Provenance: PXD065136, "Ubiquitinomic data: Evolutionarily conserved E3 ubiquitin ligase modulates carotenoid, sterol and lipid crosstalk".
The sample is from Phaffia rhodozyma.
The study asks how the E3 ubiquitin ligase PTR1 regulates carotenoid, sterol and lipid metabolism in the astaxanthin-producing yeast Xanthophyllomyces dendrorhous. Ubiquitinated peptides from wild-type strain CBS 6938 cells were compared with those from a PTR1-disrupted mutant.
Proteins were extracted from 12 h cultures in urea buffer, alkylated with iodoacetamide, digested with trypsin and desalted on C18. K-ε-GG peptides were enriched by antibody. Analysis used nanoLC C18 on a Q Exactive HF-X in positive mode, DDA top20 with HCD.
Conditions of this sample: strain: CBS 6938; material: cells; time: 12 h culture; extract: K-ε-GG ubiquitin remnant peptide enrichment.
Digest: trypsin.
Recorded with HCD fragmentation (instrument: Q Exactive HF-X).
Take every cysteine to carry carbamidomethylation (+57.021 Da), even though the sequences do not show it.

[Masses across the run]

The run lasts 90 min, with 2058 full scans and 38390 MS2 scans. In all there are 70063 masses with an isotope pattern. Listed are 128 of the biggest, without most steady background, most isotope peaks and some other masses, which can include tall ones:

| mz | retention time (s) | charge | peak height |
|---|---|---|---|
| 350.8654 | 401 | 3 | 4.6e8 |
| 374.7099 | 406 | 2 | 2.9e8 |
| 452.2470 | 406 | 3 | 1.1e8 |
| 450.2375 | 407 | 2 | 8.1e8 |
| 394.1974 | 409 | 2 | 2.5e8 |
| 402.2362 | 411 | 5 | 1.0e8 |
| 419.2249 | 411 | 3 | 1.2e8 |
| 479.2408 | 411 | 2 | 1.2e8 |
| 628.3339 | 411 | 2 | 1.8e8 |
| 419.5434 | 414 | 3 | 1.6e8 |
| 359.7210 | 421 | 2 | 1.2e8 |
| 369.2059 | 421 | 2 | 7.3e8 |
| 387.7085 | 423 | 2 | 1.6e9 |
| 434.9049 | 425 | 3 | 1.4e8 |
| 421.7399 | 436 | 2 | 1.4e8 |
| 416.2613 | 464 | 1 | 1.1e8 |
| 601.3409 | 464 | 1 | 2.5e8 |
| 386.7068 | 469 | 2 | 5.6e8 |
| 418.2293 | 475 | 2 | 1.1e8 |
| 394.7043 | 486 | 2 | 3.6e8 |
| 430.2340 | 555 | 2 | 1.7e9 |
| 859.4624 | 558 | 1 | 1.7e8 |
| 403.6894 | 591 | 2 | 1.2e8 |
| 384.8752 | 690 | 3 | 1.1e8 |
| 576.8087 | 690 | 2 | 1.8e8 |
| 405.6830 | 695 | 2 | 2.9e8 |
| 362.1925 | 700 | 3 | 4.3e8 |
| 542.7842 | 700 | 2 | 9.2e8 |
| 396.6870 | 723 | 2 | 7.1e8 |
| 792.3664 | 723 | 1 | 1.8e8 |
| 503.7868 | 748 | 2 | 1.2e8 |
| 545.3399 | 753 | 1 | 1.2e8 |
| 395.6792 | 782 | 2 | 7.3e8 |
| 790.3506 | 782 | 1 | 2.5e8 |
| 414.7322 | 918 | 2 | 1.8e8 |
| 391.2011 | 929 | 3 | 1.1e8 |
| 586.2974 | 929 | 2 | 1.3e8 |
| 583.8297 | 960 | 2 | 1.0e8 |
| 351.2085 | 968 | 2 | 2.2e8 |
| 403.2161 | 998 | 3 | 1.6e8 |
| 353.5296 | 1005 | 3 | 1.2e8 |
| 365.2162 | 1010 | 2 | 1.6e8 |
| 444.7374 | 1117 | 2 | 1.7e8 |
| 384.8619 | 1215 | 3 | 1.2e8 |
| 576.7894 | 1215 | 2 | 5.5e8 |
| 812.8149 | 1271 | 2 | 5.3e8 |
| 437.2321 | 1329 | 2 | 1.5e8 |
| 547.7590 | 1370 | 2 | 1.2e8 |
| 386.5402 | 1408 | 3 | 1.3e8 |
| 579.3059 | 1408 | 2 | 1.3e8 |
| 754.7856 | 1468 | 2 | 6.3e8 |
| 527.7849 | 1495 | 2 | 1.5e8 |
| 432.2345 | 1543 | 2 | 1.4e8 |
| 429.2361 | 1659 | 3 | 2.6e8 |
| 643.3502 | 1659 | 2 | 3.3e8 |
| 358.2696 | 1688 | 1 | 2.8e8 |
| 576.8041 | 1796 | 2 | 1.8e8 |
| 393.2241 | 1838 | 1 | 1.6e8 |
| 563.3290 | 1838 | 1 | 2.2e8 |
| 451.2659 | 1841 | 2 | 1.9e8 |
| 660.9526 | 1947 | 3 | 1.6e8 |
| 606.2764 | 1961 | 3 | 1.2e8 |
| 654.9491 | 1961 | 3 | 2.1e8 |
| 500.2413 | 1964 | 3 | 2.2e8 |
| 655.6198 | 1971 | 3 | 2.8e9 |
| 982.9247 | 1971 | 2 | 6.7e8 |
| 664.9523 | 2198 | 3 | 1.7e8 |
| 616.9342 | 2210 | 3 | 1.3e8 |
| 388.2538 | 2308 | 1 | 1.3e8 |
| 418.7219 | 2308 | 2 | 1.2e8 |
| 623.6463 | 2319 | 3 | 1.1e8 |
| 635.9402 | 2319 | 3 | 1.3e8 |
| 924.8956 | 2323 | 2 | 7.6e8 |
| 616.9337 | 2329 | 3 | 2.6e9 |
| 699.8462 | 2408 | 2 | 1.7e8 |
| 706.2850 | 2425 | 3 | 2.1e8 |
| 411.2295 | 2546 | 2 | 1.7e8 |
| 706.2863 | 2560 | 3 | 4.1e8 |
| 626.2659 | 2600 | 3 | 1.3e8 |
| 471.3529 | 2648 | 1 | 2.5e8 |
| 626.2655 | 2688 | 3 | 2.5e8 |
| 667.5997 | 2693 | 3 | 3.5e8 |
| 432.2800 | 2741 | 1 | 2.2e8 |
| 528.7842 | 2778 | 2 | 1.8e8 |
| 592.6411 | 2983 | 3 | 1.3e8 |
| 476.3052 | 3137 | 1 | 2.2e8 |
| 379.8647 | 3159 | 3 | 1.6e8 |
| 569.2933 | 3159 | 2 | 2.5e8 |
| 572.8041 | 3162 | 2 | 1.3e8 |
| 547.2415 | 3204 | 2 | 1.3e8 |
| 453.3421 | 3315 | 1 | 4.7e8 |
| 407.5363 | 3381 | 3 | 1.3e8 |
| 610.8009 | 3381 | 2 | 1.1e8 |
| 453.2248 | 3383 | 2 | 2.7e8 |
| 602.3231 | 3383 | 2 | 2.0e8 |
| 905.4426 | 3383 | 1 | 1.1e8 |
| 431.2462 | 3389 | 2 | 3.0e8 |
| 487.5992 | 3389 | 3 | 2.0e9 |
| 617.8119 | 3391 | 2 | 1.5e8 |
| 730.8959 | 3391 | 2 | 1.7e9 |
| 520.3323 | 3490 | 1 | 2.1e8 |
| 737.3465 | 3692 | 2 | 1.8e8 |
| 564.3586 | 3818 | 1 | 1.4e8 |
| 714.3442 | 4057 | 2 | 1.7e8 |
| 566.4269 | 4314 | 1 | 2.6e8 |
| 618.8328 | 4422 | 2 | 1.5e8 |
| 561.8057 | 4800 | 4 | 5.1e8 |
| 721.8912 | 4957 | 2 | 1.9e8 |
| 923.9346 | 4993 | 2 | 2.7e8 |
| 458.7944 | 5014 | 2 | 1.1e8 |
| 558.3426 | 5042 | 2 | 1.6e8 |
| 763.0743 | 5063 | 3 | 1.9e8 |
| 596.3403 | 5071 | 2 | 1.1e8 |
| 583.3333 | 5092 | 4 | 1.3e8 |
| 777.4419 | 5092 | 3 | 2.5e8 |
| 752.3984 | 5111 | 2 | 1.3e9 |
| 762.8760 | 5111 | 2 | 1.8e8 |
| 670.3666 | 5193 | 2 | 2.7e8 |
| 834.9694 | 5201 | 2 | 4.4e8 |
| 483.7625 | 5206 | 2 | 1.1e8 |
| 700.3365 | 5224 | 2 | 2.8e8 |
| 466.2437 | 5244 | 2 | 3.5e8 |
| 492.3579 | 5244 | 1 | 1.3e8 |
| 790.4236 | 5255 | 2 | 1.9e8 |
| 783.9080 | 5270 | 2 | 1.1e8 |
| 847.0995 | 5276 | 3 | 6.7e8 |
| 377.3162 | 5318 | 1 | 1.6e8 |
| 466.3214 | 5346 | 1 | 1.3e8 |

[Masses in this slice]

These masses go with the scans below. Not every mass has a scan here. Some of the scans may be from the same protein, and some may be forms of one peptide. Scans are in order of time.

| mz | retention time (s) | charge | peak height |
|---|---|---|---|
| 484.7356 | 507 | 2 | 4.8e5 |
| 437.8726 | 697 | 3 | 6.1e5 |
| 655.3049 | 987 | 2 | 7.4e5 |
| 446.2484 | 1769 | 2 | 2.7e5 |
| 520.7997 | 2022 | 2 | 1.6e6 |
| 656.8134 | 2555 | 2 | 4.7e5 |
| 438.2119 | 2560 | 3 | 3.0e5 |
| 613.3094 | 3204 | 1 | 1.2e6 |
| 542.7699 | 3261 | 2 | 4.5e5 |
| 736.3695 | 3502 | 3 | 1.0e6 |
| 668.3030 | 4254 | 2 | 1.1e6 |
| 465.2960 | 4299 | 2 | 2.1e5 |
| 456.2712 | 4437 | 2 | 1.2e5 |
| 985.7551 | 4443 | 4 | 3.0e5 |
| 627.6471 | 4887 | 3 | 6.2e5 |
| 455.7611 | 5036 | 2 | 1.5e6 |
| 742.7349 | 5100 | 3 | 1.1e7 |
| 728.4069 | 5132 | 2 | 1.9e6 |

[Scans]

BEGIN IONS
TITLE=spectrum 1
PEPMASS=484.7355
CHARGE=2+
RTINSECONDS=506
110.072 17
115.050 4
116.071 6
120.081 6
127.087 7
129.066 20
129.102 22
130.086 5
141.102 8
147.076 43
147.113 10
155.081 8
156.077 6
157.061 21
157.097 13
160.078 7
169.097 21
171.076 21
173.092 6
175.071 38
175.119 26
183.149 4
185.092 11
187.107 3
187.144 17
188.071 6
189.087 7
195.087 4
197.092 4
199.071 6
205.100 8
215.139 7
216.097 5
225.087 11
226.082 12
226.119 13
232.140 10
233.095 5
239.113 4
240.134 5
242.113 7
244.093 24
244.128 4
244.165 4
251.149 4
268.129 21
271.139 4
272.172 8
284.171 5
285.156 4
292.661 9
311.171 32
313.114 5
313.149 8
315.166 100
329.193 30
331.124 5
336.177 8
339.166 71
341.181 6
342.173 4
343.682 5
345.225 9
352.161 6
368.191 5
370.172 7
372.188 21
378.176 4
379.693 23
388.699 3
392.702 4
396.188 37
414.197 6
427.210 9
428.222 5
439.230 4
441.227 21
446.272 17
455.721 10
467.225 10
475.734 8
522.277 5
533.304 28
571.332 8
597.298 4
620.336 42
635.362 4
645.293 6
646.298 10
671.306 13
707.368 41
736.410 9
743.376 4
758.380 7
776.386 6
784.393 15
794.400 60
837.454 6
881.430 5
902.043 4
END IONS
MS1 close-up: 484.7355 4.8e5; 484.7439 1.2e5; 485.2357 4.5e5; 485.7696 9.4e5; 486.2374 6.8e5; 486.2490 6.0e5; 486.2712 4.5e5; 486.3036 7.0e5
Leading candidate: SSSSSSTLGR (confidence 99%)
Peak annotations: [(175.119, "y1 +R"), (232.140, "y2 +G"), (345.225, "y3 +L"), (446.272, "y4 +T"), (533.304, "y5 +S"), (620.336, "y6 +S"), (707.368, "y7 +S"), (794.400, "y8 +S"), (881.430, "y9 +S"), (175.071, "b2 +SS"), (776.386, "y8-H2O"), (388.699, "y8-H2O(2+)"), (157.061, "b2-H2O"), (244.093, "b3-H2O"), (331.124, "b4-H2O"), (147.076, "a2"), (475.734, "precursor-H2O(2+)")]

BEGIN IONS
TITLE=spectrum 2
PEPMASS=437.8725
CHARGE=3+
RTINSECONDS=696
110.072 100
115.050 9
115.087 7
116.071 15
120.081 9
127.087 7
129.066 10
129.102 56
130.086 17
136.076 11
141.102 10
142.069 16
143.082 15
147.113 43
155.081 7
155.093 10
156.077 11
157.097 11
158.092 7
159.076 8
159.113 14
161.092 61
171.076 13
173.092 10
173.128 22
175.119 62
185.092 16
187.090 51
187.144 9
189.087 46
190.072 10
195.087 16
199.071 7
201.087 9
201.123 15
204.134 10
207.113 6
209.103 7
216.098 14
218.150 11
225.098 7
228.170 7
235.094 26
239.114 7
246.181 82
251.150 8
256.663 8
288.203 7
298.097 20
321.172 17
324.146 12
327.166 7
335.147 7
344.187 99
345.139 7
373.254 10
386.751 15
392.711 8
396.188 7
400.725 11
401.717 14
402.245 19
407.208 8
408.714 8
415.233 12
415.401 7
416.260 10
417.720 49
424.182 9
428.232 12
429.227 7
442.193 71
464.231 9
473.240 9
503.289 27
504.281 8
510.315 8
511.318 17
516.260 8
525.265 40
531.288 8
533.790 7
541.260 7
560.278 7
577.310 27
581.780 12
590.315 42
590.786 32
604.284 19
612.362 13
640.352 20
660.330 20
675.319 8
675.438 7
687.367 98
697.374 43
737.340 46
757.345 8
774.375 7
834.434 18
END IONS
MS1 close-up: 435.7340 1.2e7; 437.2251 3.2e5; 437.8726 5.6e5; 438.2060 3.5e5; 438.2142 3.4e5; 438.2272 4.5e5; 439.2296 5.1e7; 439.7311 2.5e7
Leading candidate: MMSQHGHTGLGR (confidence 99%)
Peak annotations: [(175.119, "y1 +R"), (402.245, "y4 +GLG"), (503.289, "y5 +T"), (640.352, "y6 +H"), (697.374, "y7 +G"), (834.434, "y8 +H"), (417.720, "y8(2+)"), (525.265, "y10(2+) +SQ"), (590.786, "y11(2+) +M"), (158.092, "y1-NH3"), (408.714, "y8-H2O(2+)"), (473.240, "y9-NH3(2+)"), (516.260, "y10-H2O(2+)"), (581.780, "y11-H2O(2+)"), (235.094, "a2"), (110.072, "immonium H")]
Likely also present: TNEDQLR [z=2] - b2 216.098, y2 288.203, b3 345.139, y3 416.260, y4 531.288, y5 660.330, y6 774.375

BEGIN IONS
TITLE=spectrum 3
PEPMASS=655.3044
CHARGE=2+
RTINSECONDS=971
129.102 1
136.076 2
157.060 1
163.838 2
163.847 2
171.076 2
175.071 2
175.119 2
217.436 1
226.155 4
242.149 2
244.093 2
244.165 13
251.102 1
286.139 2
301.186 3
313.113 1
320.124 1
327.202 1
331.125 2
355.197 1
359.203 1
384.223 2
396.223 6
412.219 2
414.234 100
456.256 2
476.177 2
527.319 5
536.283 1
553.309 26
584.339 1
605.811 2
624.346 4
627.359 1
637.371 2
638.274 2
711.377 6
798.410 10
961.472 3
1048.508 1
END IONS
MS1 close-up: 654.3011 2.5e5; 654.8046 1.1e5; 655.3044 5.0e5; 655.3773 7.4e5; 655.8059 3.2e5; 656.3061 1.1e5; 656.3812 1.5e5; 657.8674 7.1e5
Leading candidate: SSSSYSSAPPPSR (confidence 99%)
Peak annotations: [(175.119, "y1 +R"), (359.203, "y3 +PS"), (456.256, "y4 +P"), (553.309, "y5 +P"), (624.346, "y6 +A"), (711.377, "y7 +S"), (798.410, "y8 +S"), (961.472, "y9 +Y"), (1048.508, "y10 +S"), (175.071, "b2 +SS"), (536.283, "y5-NH3"), (157.060, "b2-H2O"), (244.093, "b3-H2O"), (331.125, "b4-H2O"), (136.076, "immonium Y")]

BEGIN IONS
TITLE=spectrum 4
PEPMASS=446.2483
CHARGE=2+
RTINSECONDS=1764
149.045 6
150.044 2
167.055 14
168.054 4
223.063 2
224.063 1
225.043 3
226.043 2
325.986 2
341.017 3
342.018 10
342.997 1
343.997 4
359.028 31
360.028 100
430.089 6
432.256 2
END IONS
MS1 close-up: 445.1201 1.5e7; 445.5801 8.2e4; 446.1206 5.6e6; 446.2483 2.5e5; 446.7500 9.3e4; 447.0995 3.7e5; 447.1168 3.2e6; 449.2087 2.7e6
Leading candidate: TGTSLGLSR (confidence 60%)
Peak annotations: [(432.256, "y4")]

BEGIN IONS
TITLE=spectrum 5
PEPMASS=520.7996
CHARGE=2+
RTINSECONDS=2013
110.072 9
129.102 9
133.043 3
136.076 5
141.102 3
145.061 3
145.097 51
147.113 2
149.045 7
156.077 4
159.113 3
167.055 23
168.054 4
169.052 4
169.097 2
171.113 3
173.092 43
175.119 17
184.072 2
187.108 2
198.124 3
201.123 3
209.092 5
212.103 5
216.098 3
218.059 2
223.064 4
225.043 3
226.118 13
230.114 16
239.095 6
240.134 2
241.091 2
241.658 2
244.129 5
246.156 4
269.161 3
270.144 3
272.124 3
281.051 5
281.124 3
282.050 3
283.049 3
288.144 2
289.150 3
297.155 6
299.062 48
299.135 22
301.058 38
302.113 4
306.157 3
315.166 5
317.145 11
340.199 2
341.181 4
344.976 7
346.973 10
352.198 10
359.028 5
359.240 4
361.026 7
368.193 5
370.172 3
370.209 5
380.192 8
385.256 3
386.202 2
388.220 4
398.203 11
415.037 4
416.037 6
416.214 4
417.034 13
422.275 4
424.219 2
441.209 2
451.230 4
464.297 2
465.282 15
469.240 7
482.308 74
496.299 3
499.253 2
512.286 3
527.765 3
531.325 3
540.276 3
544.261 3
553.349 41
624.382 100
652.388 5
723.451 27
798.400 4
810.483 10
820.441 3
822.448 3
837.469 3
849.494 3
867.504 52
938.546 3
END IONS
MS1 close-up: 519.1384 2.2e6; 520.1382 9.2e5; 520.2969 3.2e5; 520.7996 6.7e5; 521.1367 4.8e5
Leading candidate: TAGSVAAPPLR isolated at M+1 (confidence 99%)
Peak annotations: [(175.119, "y1 +R"), (385.256, "y3 +PL"), (482.308, "y4 +P"), (553.349, "y5 +A"), (624.382, "y6 +A"), (723.451, "y7 +V"), (810.483, "y8 +S"), (867.504, "y9 +G"), (938.546, "y10 +A"), (173.092, "b2 +TA"), (230.114, "b3 +G"), (317.145, "b4 +S"), (416.214, "b5 +V"), (464.297, "y4-H2O"), (465.282, "y4-NH3"), (849.494, "y9-H2O"), (212.103, "b3-H2O"), (299.135, "b4-H2O"), (398.203, "b5-H2O"), (469.240, "b6-H2O"), (540.276, "b7-H2O"), (145.097, "a2"), (289.150, "a4"), (388.220, "a5"), (141.102, "int(AP-CO)"), (145.061, "int(GS)"), (159.113, "int(SV-CO)"), (169.097, "int(AP)"), (171.113, "int(VA)"), (187.108, "int(SV)"), (216.098, "int(AGS)"), (226.118, "int(GSV-H2O)"), (240.134, "int(AAP)"), (244.129, "int(GSV)"), (315.166, "int(AGSV)")]

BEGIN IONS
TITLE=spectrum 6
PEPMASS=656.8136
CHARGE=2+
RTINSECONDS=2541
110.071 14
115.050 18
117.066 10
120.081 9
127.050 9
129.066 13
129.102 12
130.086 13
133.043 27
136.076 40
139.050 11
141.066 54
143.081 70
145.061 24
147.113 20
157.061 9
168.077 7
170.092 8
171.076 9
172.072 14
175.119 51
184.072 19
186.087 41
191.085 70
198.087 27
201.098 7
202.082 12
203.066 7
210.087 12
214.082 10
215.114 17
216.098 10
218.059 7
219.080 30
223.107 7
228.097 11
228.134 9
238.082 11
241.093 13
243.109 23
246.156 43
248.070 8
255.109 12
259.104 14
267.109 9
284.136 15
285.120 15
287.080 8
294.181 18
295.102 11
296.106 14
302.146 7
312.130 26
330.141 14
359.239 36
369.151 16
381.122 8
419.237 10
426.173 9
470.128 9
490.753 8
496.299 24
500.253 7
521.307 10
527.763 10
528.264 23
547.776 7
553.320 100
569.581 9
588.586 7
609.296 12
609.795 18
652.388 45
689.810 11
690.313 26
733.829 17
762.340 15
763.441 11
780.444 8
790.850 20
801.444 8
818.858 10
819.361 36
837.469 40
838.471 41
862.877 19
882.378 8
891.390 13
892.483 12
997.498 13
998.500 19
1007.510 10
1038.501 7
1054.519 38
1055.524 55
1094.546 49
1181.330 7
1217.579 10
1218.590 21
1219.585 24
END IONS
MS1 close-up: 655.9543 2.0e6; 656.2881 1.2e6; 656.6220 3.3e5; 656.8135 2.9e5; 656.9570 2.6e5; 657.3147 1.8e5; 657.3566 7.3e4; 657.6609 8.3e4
Leading candidate: SMSDEK[+114.0429]NLFK (confidence 90%)
Peak annotations: [(147.113, "y1 +K"), (294.181, "y2 +F"), (521.307, "y4 +NL"), (763.441, "y5 +K[+114.0429]"), (892.483, "y6 +E"), (1007.510, "y7 +D"), (1094.546, "y8 +S"), (547.776, "y8(2+)"), (219.080, "b2 +SM"), (129.102, "y1-H2O"), (130.086, "y1-NH3"), (191.085, "a2"), (120.081, "immonium F")]
Likely also present: GGAGSGGGSCYGCGQVGHLAR [z=3] - b2 115.050, y1 175.119, b3 186.087, b4 243.109, y2 246.156, b5 330.141, y3 359.239, y4 496.299, y5 553.320, y6 652.388, y7 780.444, y8 837.469, y9 997.498, y10 1054.519, y11 1217.579

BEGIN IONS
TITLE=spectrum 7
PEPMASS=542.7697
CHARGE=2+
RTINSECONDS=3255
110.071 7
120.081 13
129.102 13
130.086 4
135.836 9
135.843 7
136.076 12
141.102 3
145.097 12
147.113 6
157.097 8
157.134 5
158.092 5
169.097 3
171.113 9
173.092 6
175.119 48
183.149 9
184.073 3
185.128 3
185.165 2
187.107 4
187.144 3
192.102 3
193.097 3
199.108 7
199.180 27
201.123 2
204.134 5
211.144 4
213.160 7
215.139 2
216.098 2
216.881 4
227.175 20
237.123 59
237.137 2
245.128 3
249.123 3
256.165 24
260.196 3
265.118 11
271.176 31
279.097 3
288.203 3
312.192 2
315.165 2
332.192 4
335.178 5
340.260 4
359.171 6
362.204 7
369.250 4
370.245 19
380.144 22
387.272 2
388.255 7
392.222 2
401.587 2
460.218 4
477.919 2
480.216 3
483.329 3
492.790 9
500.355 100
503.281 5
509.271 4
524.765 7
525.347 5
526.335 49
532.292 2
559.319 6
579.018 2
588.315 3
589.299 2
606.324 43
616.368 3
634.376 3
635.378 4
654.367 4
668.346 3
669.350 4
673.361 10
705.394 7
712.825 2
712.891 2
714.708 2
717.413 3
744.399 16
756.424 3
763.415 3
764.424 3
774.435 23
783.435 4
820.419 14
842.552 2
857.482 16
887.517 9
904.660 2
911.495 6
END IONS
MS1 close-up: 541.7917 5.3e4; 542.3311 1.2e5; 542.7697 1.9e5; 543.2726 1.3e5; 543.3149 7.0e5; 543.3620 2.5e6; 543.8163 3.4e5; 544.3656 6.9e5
Leading candidate: TYDVPFNTK (confidence 99%)
Peak annotations: [(147.113, "y1 +K"), (362.204, "y3 +NT"), (509.271, "y4 +F"), (606.324, "y5 +P"), (705.394, "y6 +V"), (820.419, "y7 +D"), (265.118, "b2 +TY"), (380.144, "b3 +D"), (129.102, "y1-H2O"), (130.086, "y1-NH3"), (588.315, "y5-H2O"), (589.299, "y5-NH3"), (237.123, "a2"), (359.171, "int(PFN)"), (460.218, "int(PFNT)"), (120.081, "immonium F"), (136.076, "immonium Y")]
Likely also present: LLLANGGLQGK [z=2] - y2 204.134, b2 227.175, y3 332.192, b3 340.260, y6 559.319, y7 673.361, y8 744.399, y9 857.482

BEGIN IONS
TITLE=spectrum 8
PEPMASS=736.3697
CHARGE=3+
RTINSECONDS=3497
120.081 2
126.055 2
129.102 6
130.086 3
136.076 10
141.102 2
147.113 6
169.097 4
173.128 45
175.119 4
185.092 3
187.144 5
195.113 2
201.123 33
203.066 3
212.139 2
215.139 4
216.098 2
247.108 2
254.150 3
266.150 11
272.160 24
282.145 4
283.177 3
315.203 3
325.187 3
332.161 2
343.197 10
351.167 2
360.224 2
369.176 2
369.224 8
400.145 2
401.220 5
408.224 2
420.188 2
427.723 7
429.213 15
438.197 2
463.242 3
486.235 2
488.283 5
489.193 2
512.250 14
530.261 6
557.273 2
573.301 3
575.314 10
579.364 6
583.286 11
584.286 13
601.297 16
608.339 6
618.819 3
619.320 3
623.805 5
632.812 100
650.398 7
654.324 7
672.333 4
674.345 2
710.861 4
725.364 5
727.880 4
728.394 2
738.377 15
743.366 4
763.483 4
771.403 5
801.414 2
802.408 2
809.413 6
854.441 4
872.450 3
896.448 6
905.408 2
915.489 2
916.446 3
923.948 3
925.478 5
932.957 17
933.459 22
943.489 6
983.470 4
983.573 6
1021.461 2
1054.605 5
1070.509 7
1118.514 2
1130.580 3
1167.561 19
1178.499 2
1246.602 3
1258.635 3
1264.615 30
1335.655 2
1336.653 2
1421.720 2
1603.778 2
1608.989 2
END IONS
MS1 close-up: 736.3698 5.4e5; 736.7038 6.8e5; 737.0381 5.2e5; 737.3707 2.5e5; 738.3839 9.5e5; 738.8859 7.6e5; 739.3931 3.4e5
Leading candidate: TVAAPPAYTAPPSSSAYSGAGGVK (confidence 99%)
Peak annotations: [(147.113, "y1 +K"), (360.224, "y4 +GGV"), (488.283, "y6 +GA"), (575.314, "y7 +S"), (738.377, "y8 +Y"), (809.413, "y9 +A"), (896.448, "y10 +S"), (983.470, "y11 +S"), (1070.509, "y12 +S"), (1167.561, "y13 +P"), (584.286, "y13(2+)"), (1264.615, "y14 +P"), (632.812, "y14(2+)"), (1335.655, "y15 +A"), (932.957, "y20(2+)"), (201.123, "b2 +TV"), (272.160, "b3 +A"), (343.197, "b4 +A"), (608.339, "b7 +PPA"), (771.403, "b8 +Y"), (872.450, "b9 +T"), (943.489, "b10 +A"), (129.102, "y1-H2O"), (130.086, "y1-NH3"), (1246.602, "y14-H2O"), (623.805, "y14-H2O(2+)"), (923.948, "y20-H2O(2+)"), (254.150, "b3-H2O"), (325.187, "b4-H2O"), (854.441, "b9-H2O"), (925.478, "b10-H2O"), (173.128, "a2"), (315.203, "a4"), (915.489, "a10"), (141.102, "int(AP-CO)"), (169.097, "int(AP)"), (185.092, "int(PS)"), (195.113, "int(PP)"), (216.098, "int(SGA)"), (266.150, "int(APP)"), (282.145, "int(PPS)"), (332.161, "int(PAY)"), (369.176, "int(PPSS)"), (429.213, "int(PPAY)"), (530.261, "int(PPAYT)"), (601.297, "int(PPAYTA)"), (136.076, "immonium Y"), (933.459, "y20(2+) M+1"), (1336.653, "y15 M+1")]
Likely also present: TLGATLNQDEAIAR [z=2] - y1 175.119, b2 215.139, y6 674.345, y7 802.408, y8 916.446, y10 1130.580, y12 1258.635

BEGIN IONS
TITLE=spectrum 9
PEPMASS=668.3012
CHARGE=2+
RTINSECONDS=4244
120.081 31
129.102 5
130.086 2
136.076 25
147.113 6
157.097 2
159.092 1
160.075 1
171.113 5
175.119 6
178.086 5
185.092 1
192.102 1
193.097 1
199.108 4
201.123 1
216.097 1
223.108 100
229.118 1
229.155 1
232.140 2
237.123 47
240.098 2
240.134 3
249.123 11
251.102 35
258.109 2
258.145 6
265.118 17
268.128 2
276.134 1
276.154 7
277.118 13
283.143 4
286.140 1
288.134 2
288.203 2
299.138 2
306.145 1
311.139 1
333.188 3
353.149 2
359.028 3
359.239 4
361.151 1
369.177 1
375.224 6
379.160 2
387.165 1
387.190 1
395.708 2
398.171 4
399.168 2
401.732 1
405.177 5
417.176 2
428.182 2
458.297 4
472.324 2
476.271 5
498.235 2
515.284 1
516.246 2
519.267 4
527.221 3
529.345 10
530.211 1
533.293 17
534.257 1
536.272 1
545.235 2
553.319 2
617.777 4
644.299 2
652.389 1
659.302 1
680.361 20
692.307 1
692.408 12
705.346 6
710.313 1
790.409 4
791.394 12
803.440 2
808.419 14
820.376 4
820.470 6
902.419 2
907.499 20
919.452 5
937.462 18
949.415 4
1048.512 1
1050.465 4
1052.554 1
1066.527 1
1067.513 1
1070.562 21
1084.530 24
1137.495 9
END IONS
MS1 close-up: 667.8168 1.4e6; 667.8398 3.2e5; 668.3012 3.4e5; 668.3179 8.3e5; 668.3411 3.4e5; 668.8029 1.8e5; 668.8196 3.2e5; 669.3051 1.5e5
Leading candidate: TPSTEDWWTGR (confidence 90%)
Peak annotations: [(175.119, "y1 +R"), (232.140, "y2 +G"), (333.188, "y3 +T"), (519.267, "y4 +W"), (705.346, "y5 +W"), (820.376, "y6 +D"), (949.415, "y7 +E"), (1050.465, "y8 +T"), (1137.495, "y9 +S"), (617.777, "y10(2+) +P"), (199.108, "b2 +TP"), (286.140, "b3 +S"), (387.190, "b4 +T"), (268.128, "b3-H2O"), (369.177, "b4-H2O"), (171.113, "a2"), (258.145, "a3"), (659.302, "precursor-H2O(2+)"), (159.092, "immonium W")]
Likely also present: SYFEQFGTVEK [z=2] - y1 147.113, b2 251.102, y2 276.154, y3 375.224, b3 398.171, y4 476.271, y5 533.293, y6 680.361, y7 808.419, y8 937.462, y9 1084.530

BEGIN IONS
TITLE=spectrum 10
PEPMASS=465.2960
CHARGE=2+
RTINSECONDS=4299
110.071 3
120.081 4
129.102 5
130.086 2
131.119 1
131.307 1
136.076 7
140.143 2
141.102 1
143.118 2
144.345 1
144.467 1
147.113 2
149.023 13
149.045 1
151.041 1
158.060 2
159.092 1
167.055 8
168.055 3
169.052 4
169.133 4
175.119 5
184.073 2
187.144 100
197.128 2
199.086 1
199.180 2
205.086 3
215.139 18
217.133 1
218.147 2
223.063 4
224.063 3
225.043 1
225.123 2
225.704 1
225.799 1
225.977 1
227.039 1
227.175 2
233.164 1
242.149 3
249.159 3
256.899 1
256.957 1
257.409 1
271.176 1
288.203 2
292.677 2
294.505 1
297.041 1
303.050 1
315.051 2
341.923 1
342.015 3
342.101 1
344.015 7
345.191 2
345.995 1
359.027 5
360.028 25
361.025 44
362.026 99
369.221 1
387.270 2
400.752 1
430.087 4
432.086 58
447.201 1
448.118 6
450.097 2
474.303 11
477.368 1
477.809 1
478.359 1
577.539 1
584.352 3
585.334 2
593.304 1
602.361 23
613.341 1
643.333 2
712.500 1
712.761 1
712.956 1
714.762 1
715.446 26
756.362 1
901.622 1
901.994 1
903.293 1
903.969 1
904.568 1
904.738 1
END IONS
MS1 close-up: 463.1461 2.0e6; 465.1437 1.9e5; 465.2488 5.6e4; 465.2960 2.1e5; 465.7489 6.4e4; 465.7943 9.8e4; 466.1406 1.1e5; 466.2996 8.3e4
Leading candidate: TLIQSVLR (confidence 90%)
Peak annotations: [(175.119, "y1 +R"), (288.203, "y2 +L"), (387.270, "y3 +V"), (474.303, "y4 +S"), (602.361, "y5 +Q"), (715.446, "y6 +I"), (215.139, "b2 +TL"), (271.176, "y2-NH3"), (584.352, "y5-H2O"), (585.334, "y5-NH3"), (292.677, "y5-H2O(2+)"), (197.128, "b2-H2O"), (187.144, "a2")]

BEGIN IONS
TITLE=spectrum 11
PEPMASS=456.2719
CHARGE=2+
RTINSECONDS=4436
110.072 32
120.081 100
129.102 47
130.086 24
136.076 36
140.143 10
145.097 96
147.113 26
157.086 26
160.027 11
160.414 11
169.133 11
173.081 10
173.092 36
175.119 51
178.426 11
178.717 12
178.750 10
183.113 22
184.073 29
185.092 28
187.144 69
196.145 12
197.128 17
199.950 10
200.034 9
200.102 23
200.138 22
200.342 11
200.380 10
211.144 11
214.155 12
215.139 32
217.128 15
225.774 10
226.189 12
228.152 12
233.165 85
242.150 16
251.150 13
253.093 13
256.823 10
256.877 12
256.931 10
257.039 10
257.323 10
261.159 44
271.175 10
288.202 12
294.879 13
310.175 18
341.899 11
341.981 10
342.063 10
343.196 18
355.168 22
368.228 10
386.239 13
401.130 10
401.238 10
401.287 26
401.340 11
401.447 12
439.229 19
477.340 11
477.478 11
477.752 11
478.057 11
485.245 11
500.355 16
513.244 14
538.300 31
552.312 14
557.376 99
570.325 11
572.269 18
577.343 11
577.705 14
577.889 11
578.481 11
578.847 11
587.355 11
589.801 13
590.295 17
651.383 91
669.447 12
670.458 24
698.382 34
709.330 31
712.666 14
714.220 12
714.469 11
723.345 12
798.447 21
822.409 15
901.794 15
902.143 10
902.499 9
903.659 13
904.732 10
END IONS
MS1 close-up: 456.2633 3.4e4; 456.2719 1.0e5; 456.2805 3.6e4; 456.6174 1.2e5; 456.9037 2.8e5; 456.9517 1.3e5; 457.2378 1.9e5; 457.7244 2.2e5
Leading candidate: LFLVYTR (confidence 80%)
Peak annotations: [(175.119, "y1 +R"), (439.229, "y3 +YT"), (538.300, "y4 +V"), (651.383, "y5 +L"), (798.447, "y6 +F"), (261.159, "b2 +LF"), (233.165, "a2"), (120.081, "immonium F"), (136.076, "immonium Y")]

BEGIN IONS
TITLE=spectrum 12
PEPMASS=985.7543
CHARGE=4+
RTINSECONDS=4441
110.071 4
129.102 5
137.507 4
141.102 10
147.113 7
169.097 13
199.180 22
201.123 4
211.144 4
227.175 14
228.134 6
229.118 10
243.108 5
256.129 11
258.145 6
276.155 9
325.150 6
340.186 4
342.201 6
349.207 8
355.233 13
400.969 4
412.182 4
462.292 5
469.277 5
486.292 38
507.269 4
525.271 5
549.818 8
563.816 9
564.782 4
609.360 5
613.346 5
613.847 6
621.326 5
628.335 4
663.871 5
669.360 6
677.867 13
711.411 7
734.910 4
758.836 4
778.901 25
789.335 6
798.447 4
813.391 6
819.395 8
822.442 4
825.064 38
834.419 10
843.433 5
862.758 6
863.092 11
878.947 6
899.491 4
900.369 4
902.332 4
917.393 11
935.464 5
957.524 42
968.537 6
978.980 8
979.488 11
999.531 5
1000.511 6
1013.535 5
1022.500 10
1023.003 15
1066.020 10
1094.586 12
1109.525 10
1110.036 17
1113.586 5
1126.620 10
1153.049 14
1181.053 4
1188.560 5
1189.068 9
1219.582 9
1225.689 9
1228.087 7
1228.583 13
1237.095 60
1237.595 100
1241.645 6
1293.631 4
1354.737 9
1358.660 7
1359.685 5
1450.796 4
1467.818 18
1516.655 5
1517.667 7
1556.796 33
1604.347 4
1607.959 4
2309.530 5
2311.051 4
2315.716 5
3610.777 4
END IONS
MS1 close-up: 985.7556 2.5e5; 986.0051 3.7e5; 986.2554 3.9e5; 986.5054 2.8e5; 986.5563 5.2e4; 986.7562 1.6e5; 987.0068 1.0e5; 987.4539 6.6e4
Leading candidate: LIQNK[+114.0429]STGGLVELPASSSSSNAQPTTYHPSSSLPIEK (confidence 99%)
Peak annotations: [(147.113, "y1 +K"), (276.155, "y2 +E"), (486.292, "y4 +PI"), (957.524, "y9"), (1094.586, "y10 +H"), (1556.796, "y14"), (778.901, "y14(2+)"), (935.464, "y17(2+) +NAQ"), (978.980, "y18(2+) +S"), (1022.500, "y19(2+) +S"), (1066.020, "y20(2+) +S"), (1109.525, "y21(2+) +S"), (1153.049, "y22(2+) +S"), (1188.560, "y23(2+) +A"), (1237.095, "y24(2+) +P"), (825.064, "y24(3+)"), (1293.631, "y25(2+) +L"), (862.758, "y25(3+)"), (227.175, "b2 +LI"), (355.233, "b3 +Q"), (469.277, "b4 +N"), (711.411, "b5 +K[+114.0429]"), (798.447, "b6 +S"), (899.491, "b7 +T"), (1013.535, "b9 +GG"), (507.269, "b9(2+)"), (1126.620, "b10 +L"), (563.816, "b10(2+)"), (1225.689, "b11 +V"), (613.346, "b11(2+)"), (1354.737, "b12 +E"), (677.867, "b12(2+)"), (1467.818, "b13 +L"), (129.102, "y1-H2O"), (258.145, "y2-H2O"), (843.433, "y8-NH3"), (834.419, "y15-NH3(2+)"), (1228.087, "y24-H2O(2+)"), (1228.583, "y24-NH3(2+)"), (669.360, "b12-NH3(2+)"), (1450.796, "b13-NH3"), (199.180, "a2"), (141.102, "int(PA-CO)"), (169.097, "int(PA)"), (201.123, "int(SL)"), (211.144, "int(LP)"), (228.134, "int(GGL)"), (229.118, "int(VE)"), (243.108, "int(QN)"), (256.129, "int(PAS)"), (340.186, "int(ELP)"), (342.201, "int(LVE)"), (110.071, "immonium H"), (613.847, "b11(2+) M+1"), (863.092, "y25(3+) M+1"), (979.488, "y18(2+) M+1"), (1023.003, "y19(2+) M+1"), (1189.068, "y23(2+) M+1"), (1237.595, "y24(2+) M+1")]

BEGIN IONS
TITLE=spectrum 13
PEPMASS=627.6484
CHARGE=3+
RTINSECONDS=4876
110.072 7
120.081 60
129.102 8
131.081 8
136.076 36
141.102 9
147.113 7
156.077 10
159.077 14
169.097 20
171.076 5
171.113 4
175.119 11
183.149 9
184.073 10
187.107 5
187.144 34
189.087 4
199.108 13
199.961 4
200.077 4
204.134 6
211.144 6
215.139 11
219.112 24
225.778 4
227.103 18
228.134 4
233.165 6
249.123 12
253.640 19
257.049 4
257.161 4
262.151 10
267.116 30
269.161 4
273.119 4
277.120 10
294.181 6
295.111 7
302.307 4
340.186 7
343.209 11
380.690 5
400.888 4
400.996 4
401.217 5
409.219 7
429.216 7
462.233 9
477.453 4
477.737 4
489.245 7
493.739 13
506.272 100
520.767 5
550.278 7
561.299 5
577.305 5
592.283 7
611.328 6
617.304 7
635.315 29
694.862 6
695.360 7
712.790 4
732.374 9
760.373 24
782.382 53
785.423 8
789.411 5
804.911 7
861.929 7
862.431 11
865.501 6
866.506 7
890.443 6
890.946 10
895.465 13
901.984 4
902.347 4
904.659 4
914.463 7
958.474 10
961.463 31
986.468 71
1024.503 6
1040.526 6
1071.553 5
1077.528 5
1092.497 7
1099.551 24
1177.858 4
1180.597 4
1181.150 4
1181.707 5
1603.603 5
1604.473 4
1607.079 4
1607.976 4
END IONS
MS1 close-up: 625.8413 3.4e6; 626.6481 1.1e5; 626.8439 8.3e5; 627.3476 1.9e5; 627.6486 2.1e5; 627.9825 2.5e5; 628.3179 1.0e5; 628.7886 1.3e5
Leading candidate: TGNYRPAPEIFEPFSR (confidence 99%)
Peak annotations: [(175.119, "y1 +R"), (262.151, "y2 +S"), (409.219, "y3 +F"), (506.272, "y4 +P"), (253.640, "y4(2+)"), (635.315, "y5 +E"), (782.382, "y6 +F"), (895.465, "y7 +I"), (1024.503, "y8 +E"), (804.911, "y13(2+)"), (861.929, "y14(2+) +N"), (890.443, "y15(2+) +G"), (159.077, "b2 +TG"), (273.119, "b3 +N"), (592.283, "b5 +YR"), (760.373, "b7 +PA"), (380.690, "b7(2+)"), (429.216, "b8(2+) +P"), (986.468, "b9 +E"), (493.739, "b9(2+)"), (1099.551, "b10 +I"), (550.278, "b10(2+)"), (489.245, "y4-NH3"), (617.304, "y5-H2O"), (131.081, "a2"), (732.374, "a7"), (958.474, "a9"), (1071.553, "a10"), (141.102, "int(PA-CO)"), (169.097, "int(PA)"), (199.108, "int(PE-CO)"), (227.103, "int(PE)"), (249.123, "int(FE-CO)"), (277.120, "int(FE)"), (340.186, "int(PEI)"), (120.081, "immonium F"), (136.076, "immonium Y"), (862.431, "y14(2+) M+1"), (890.946, "y15(2+) M+1")]
Likely also present: YMGDLDVWEK [z=2] - y1 147.113, b2 295.111, y3 462.233, y4 561.299, y6 789.411, y8 961.463, y9 1092.497

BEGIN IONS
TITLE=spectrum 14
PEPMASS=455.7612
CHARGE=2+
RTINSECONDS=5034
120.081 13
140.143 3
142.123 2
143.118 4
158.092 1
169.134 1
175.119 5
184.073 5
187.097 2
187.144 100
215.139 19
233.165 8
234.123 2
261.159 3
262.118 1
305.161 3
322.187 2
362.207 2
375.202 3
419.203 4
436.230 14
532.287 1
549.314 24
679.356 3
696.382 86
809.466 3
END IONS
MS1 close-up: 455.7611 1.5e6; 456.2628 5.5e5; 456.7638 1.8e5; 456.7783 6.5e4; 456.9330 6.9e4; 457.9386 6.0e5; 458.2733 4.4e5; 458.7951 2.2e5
Leading candidate: TLFLNFR (confidence 99%)
Peak annotations: [(175.119, "y1 +R"), (322.187, "y2 +F"), (436.230, "y3 +N"), (549.314, "y4 +L"), (696.382, "y5 +F"), (809.466, "y6 +L"), (215.139, "b2 +TL"), (362.207, "b3 +F"), (158.092, "y1-NH3"), (305.161, "y2-NH3"), (419.203, "y3-NH3"), (532.287, "y4-NH3"), (679.356, "y5-NH3"), (187.144, "a2"), (233.165, "int(LF-CO)"), (234.123, "int(NF-CO)"), (261.159, "int(LF)"), (262.118, "int(NF)"), (375.202, "int(FLN)"), (120.081, "immonium F")]

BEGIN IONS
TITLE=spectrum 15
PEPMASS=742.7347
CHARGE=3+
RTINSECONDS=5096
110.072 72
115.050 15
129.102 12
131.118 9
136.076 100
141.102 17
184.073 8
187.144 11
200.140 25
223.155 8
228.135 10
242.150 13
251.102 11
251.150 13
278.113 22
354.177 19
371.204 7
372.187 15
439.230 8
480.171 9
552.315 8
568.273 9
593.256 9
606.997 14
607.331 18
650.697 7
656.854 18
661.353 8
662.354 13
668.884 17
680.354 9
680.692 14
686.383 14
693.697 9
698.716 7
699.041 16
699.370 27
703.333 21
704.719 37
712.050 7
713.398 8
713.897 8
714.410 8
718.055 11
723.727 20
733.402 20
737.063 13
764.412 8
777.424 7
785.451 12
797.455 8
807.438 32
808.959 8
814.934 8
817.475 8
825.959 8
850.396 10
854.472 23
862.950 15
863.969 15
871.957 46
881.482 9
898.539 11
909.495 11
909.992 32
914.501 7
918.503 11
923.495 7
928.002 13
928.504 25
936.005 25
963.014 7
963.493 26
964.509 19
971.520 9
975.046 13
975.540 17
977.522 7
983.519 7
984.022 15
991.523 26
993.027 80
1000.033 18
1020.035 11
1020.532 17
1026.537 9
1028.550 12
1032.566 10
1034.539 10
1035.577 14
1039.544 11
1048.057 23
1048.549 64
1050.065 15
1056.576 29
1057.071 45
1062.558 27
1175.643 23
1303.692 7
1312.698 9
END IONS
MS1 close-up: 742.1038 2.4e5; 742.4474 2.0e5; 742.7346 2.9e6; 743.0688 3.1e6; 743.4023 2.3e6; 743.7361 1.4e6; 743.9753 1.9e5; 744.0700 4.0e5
Leading candidate: unidentified

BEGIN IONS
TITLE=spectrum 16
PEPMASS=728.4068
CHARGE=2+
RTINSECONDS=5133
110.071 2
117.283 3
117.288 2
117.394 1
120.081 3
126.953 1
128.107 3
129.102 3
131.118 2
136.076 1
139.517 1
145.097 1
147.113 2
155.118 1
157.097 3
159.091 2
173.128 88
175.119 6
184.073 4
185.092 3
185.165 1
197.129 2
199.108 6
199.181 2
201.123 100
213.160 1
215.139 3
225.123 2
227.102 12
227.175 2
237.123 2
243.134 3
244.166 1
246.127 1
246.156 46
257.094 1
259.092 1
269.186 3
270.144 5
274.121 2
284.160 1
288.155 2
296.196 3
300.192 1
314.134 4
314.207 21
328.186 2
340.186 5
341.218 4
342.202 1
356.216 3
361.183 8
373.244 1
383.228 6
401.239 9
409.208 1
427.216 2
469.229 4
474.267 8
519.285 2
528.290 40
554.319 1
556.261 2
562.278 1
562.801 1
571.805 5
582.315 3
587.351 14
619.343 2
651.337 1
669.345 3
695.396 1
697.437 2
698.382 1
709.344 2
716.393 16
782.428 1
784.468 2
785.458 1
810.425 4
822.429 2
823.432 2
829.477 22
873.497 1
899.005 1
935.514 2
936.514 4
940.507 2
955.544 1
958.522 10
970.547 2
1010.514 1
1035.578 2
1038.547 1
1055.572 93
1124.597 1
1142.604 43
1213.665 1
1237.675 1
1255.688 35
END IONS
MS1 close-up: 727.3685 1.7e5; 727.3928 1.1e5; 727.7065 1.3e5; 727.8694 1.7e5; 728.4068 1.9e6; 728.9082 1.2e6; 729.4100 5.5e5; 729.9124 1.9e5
Leading candidate: TVLSPELELIDAR (confidence 99%)
Peak annotations: [(175.119, "y1 +R"), (246.156, "y2 +A"), (361.183, "y3 +D"), (474.267, "y4 +I"), (587.351, "y5 +L"), (716.393, "y6 +E"), (829.477, "y7 +L"), (958.522, "y8 +E"), (1055.572, "y9 +P"), (528.290, "y9(2+)"), (1142.604, "y10 +S"), (571.805, "y10(2+)"), (1255.688, "y11 +L"), (201.123, "b2 +TV"), (314.207, "b3 +L"), (401.239, "b4 +S"), (698.382, "y6-H2O"), (940.507, "y8-H2O"), (1038.547, "y9-NH3"), (519.285, "y9-H2O(2+)"), (1124.597, "y10-H2O"), (562.801, "y10-H2O(2+)"), (1237.675, "y11-H2O"), (619.343, "y11-H2O(2+)"), (296.196, "b3-H2O"), (383.228, "b4-H2O"), (173.128, "a2"), (373.244, "a4"), (157.097, "int(SP-CO)"), (185.092, "int(SP)"), (185.165, "int(VL-CO)"), (199.108, "int(PE-CO)"), (199.181, "int(LI-CO)"), (213.160, "int(VL)"), (215.139, "int(EL-CO)"), (225.123, "int(EL-H2O)"), (227.102, "int(PE)"), (227.175, "int(LI)"), (243.134, "int(EL)"), (300.192, "int(VLS)"), (314.134, "int(SPE)"), (340.186, "int(PEL)"), (342.202, "int(LID)"), (356.216, "int(LEL)"), (427.216, "int(LSPE)"), (469.229, "int(PELE)"), (582.315, "int(PELEL)"), (695.396, "int(PELELI)")]

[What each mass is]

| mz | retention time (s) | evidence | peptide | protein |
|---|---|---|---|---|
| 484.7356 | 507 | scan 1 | SSSSSSTLGR | Amphiphysin (A0A0F7SMS8) |
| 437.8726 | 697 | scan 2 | MMSQHGHTGLGR | Amphiphysin (A0A0F7SMS8) |
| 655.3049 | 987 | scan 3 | SSSSYSSAPPPSR | Amphiphysin (A0A0F7SMS8) |
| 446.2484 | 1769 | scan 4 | TGTSLGLSR (uncertain) | Transcription initiation factor TFIID subunit 2 (A0A0F7SEJ3), if the peptide is right |
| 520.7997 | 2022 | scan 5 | TAGSVAAPPLR isolated at M+1 | Amphiphysin (A0A0F7SMS8) |
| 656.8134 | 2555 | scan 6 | SMSDEK[+114.0429]NLFK | Amphiphysin (A0A0F7SMS8) |
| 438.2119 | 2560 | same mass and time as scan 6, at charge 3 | SMSDEK[+114.0429]NLFK | Amphiphysin (A0A0F7SMS8) |
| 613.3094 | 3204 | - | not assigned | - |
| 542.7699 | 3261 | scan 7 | TYDVPFNTK | Transcription initiation factor TFIID subunit 2 (A0A0F7SEJ3) |
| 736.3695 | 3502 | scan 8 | TVAAPPAYTAPPSSSAYSGAGGVK | Amphiphysin (A0A0F7SMS8) |
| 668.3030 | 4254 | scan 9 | TPSTEDWWTGR | Amphiphysin (A0A0F7SMS8) |
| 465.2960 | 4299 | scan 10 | TLIQSVLR | Transcription initiation factor TFIID subunit 2 (A0A0F7SEJ3) |
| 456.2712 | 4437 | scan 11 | LFLVYTR (uncertain) | Transcription initiation factor TFIID subunit 2 (A0A0F7SEJ3), if the peptide is right |
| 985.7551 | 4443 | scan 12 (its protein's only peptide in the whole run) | LIQNK[+114.0429]STGGLVELPASSSSSNAQPTTYHPSSSLPIEK | Cytoplasmic Zn-finger protein BRAP2 (BRCA1 associated protein) (A0A0F7SSY1) (rests on one peptide) |
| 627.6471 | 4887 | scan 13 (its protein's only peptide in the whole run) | TGNYRPAPEIFEPFSR | Rho GTPase activation protein (A0A0F7SG21) (rests on one peptide) |
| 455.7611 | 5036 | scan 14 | TLFLNFR | Transcription initiation factor TFIID subunit 2 (A0A0F7SEJ3) |
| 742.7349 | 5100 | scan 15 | not assigned | - |
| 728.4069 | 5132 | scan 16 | TVLSPELELIDAR | Amphiphysin (A0A0F7SMS8) |

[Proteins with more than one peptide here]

- Scans 1, 2, 3, 5, 6, 8, 9 and 16: 8 peptides of Amphiphysin (A0A0F7SMS8, Phaffia rhodozyma). These scans cover residues 203-215, 261-270, 371-382, 384-441 and 492-502 of its 518 residues.
- Scans 7, 10 and 14: 3 peptides of Transcription initiation factor TFIID subunit 2 (A0A0F7SEJ3, Phaffia rhodozyma). These scans cover residues 59-65, 731-739 and 1893-1900 of its 2122 residues. Scans 4 and 11 may belong here too.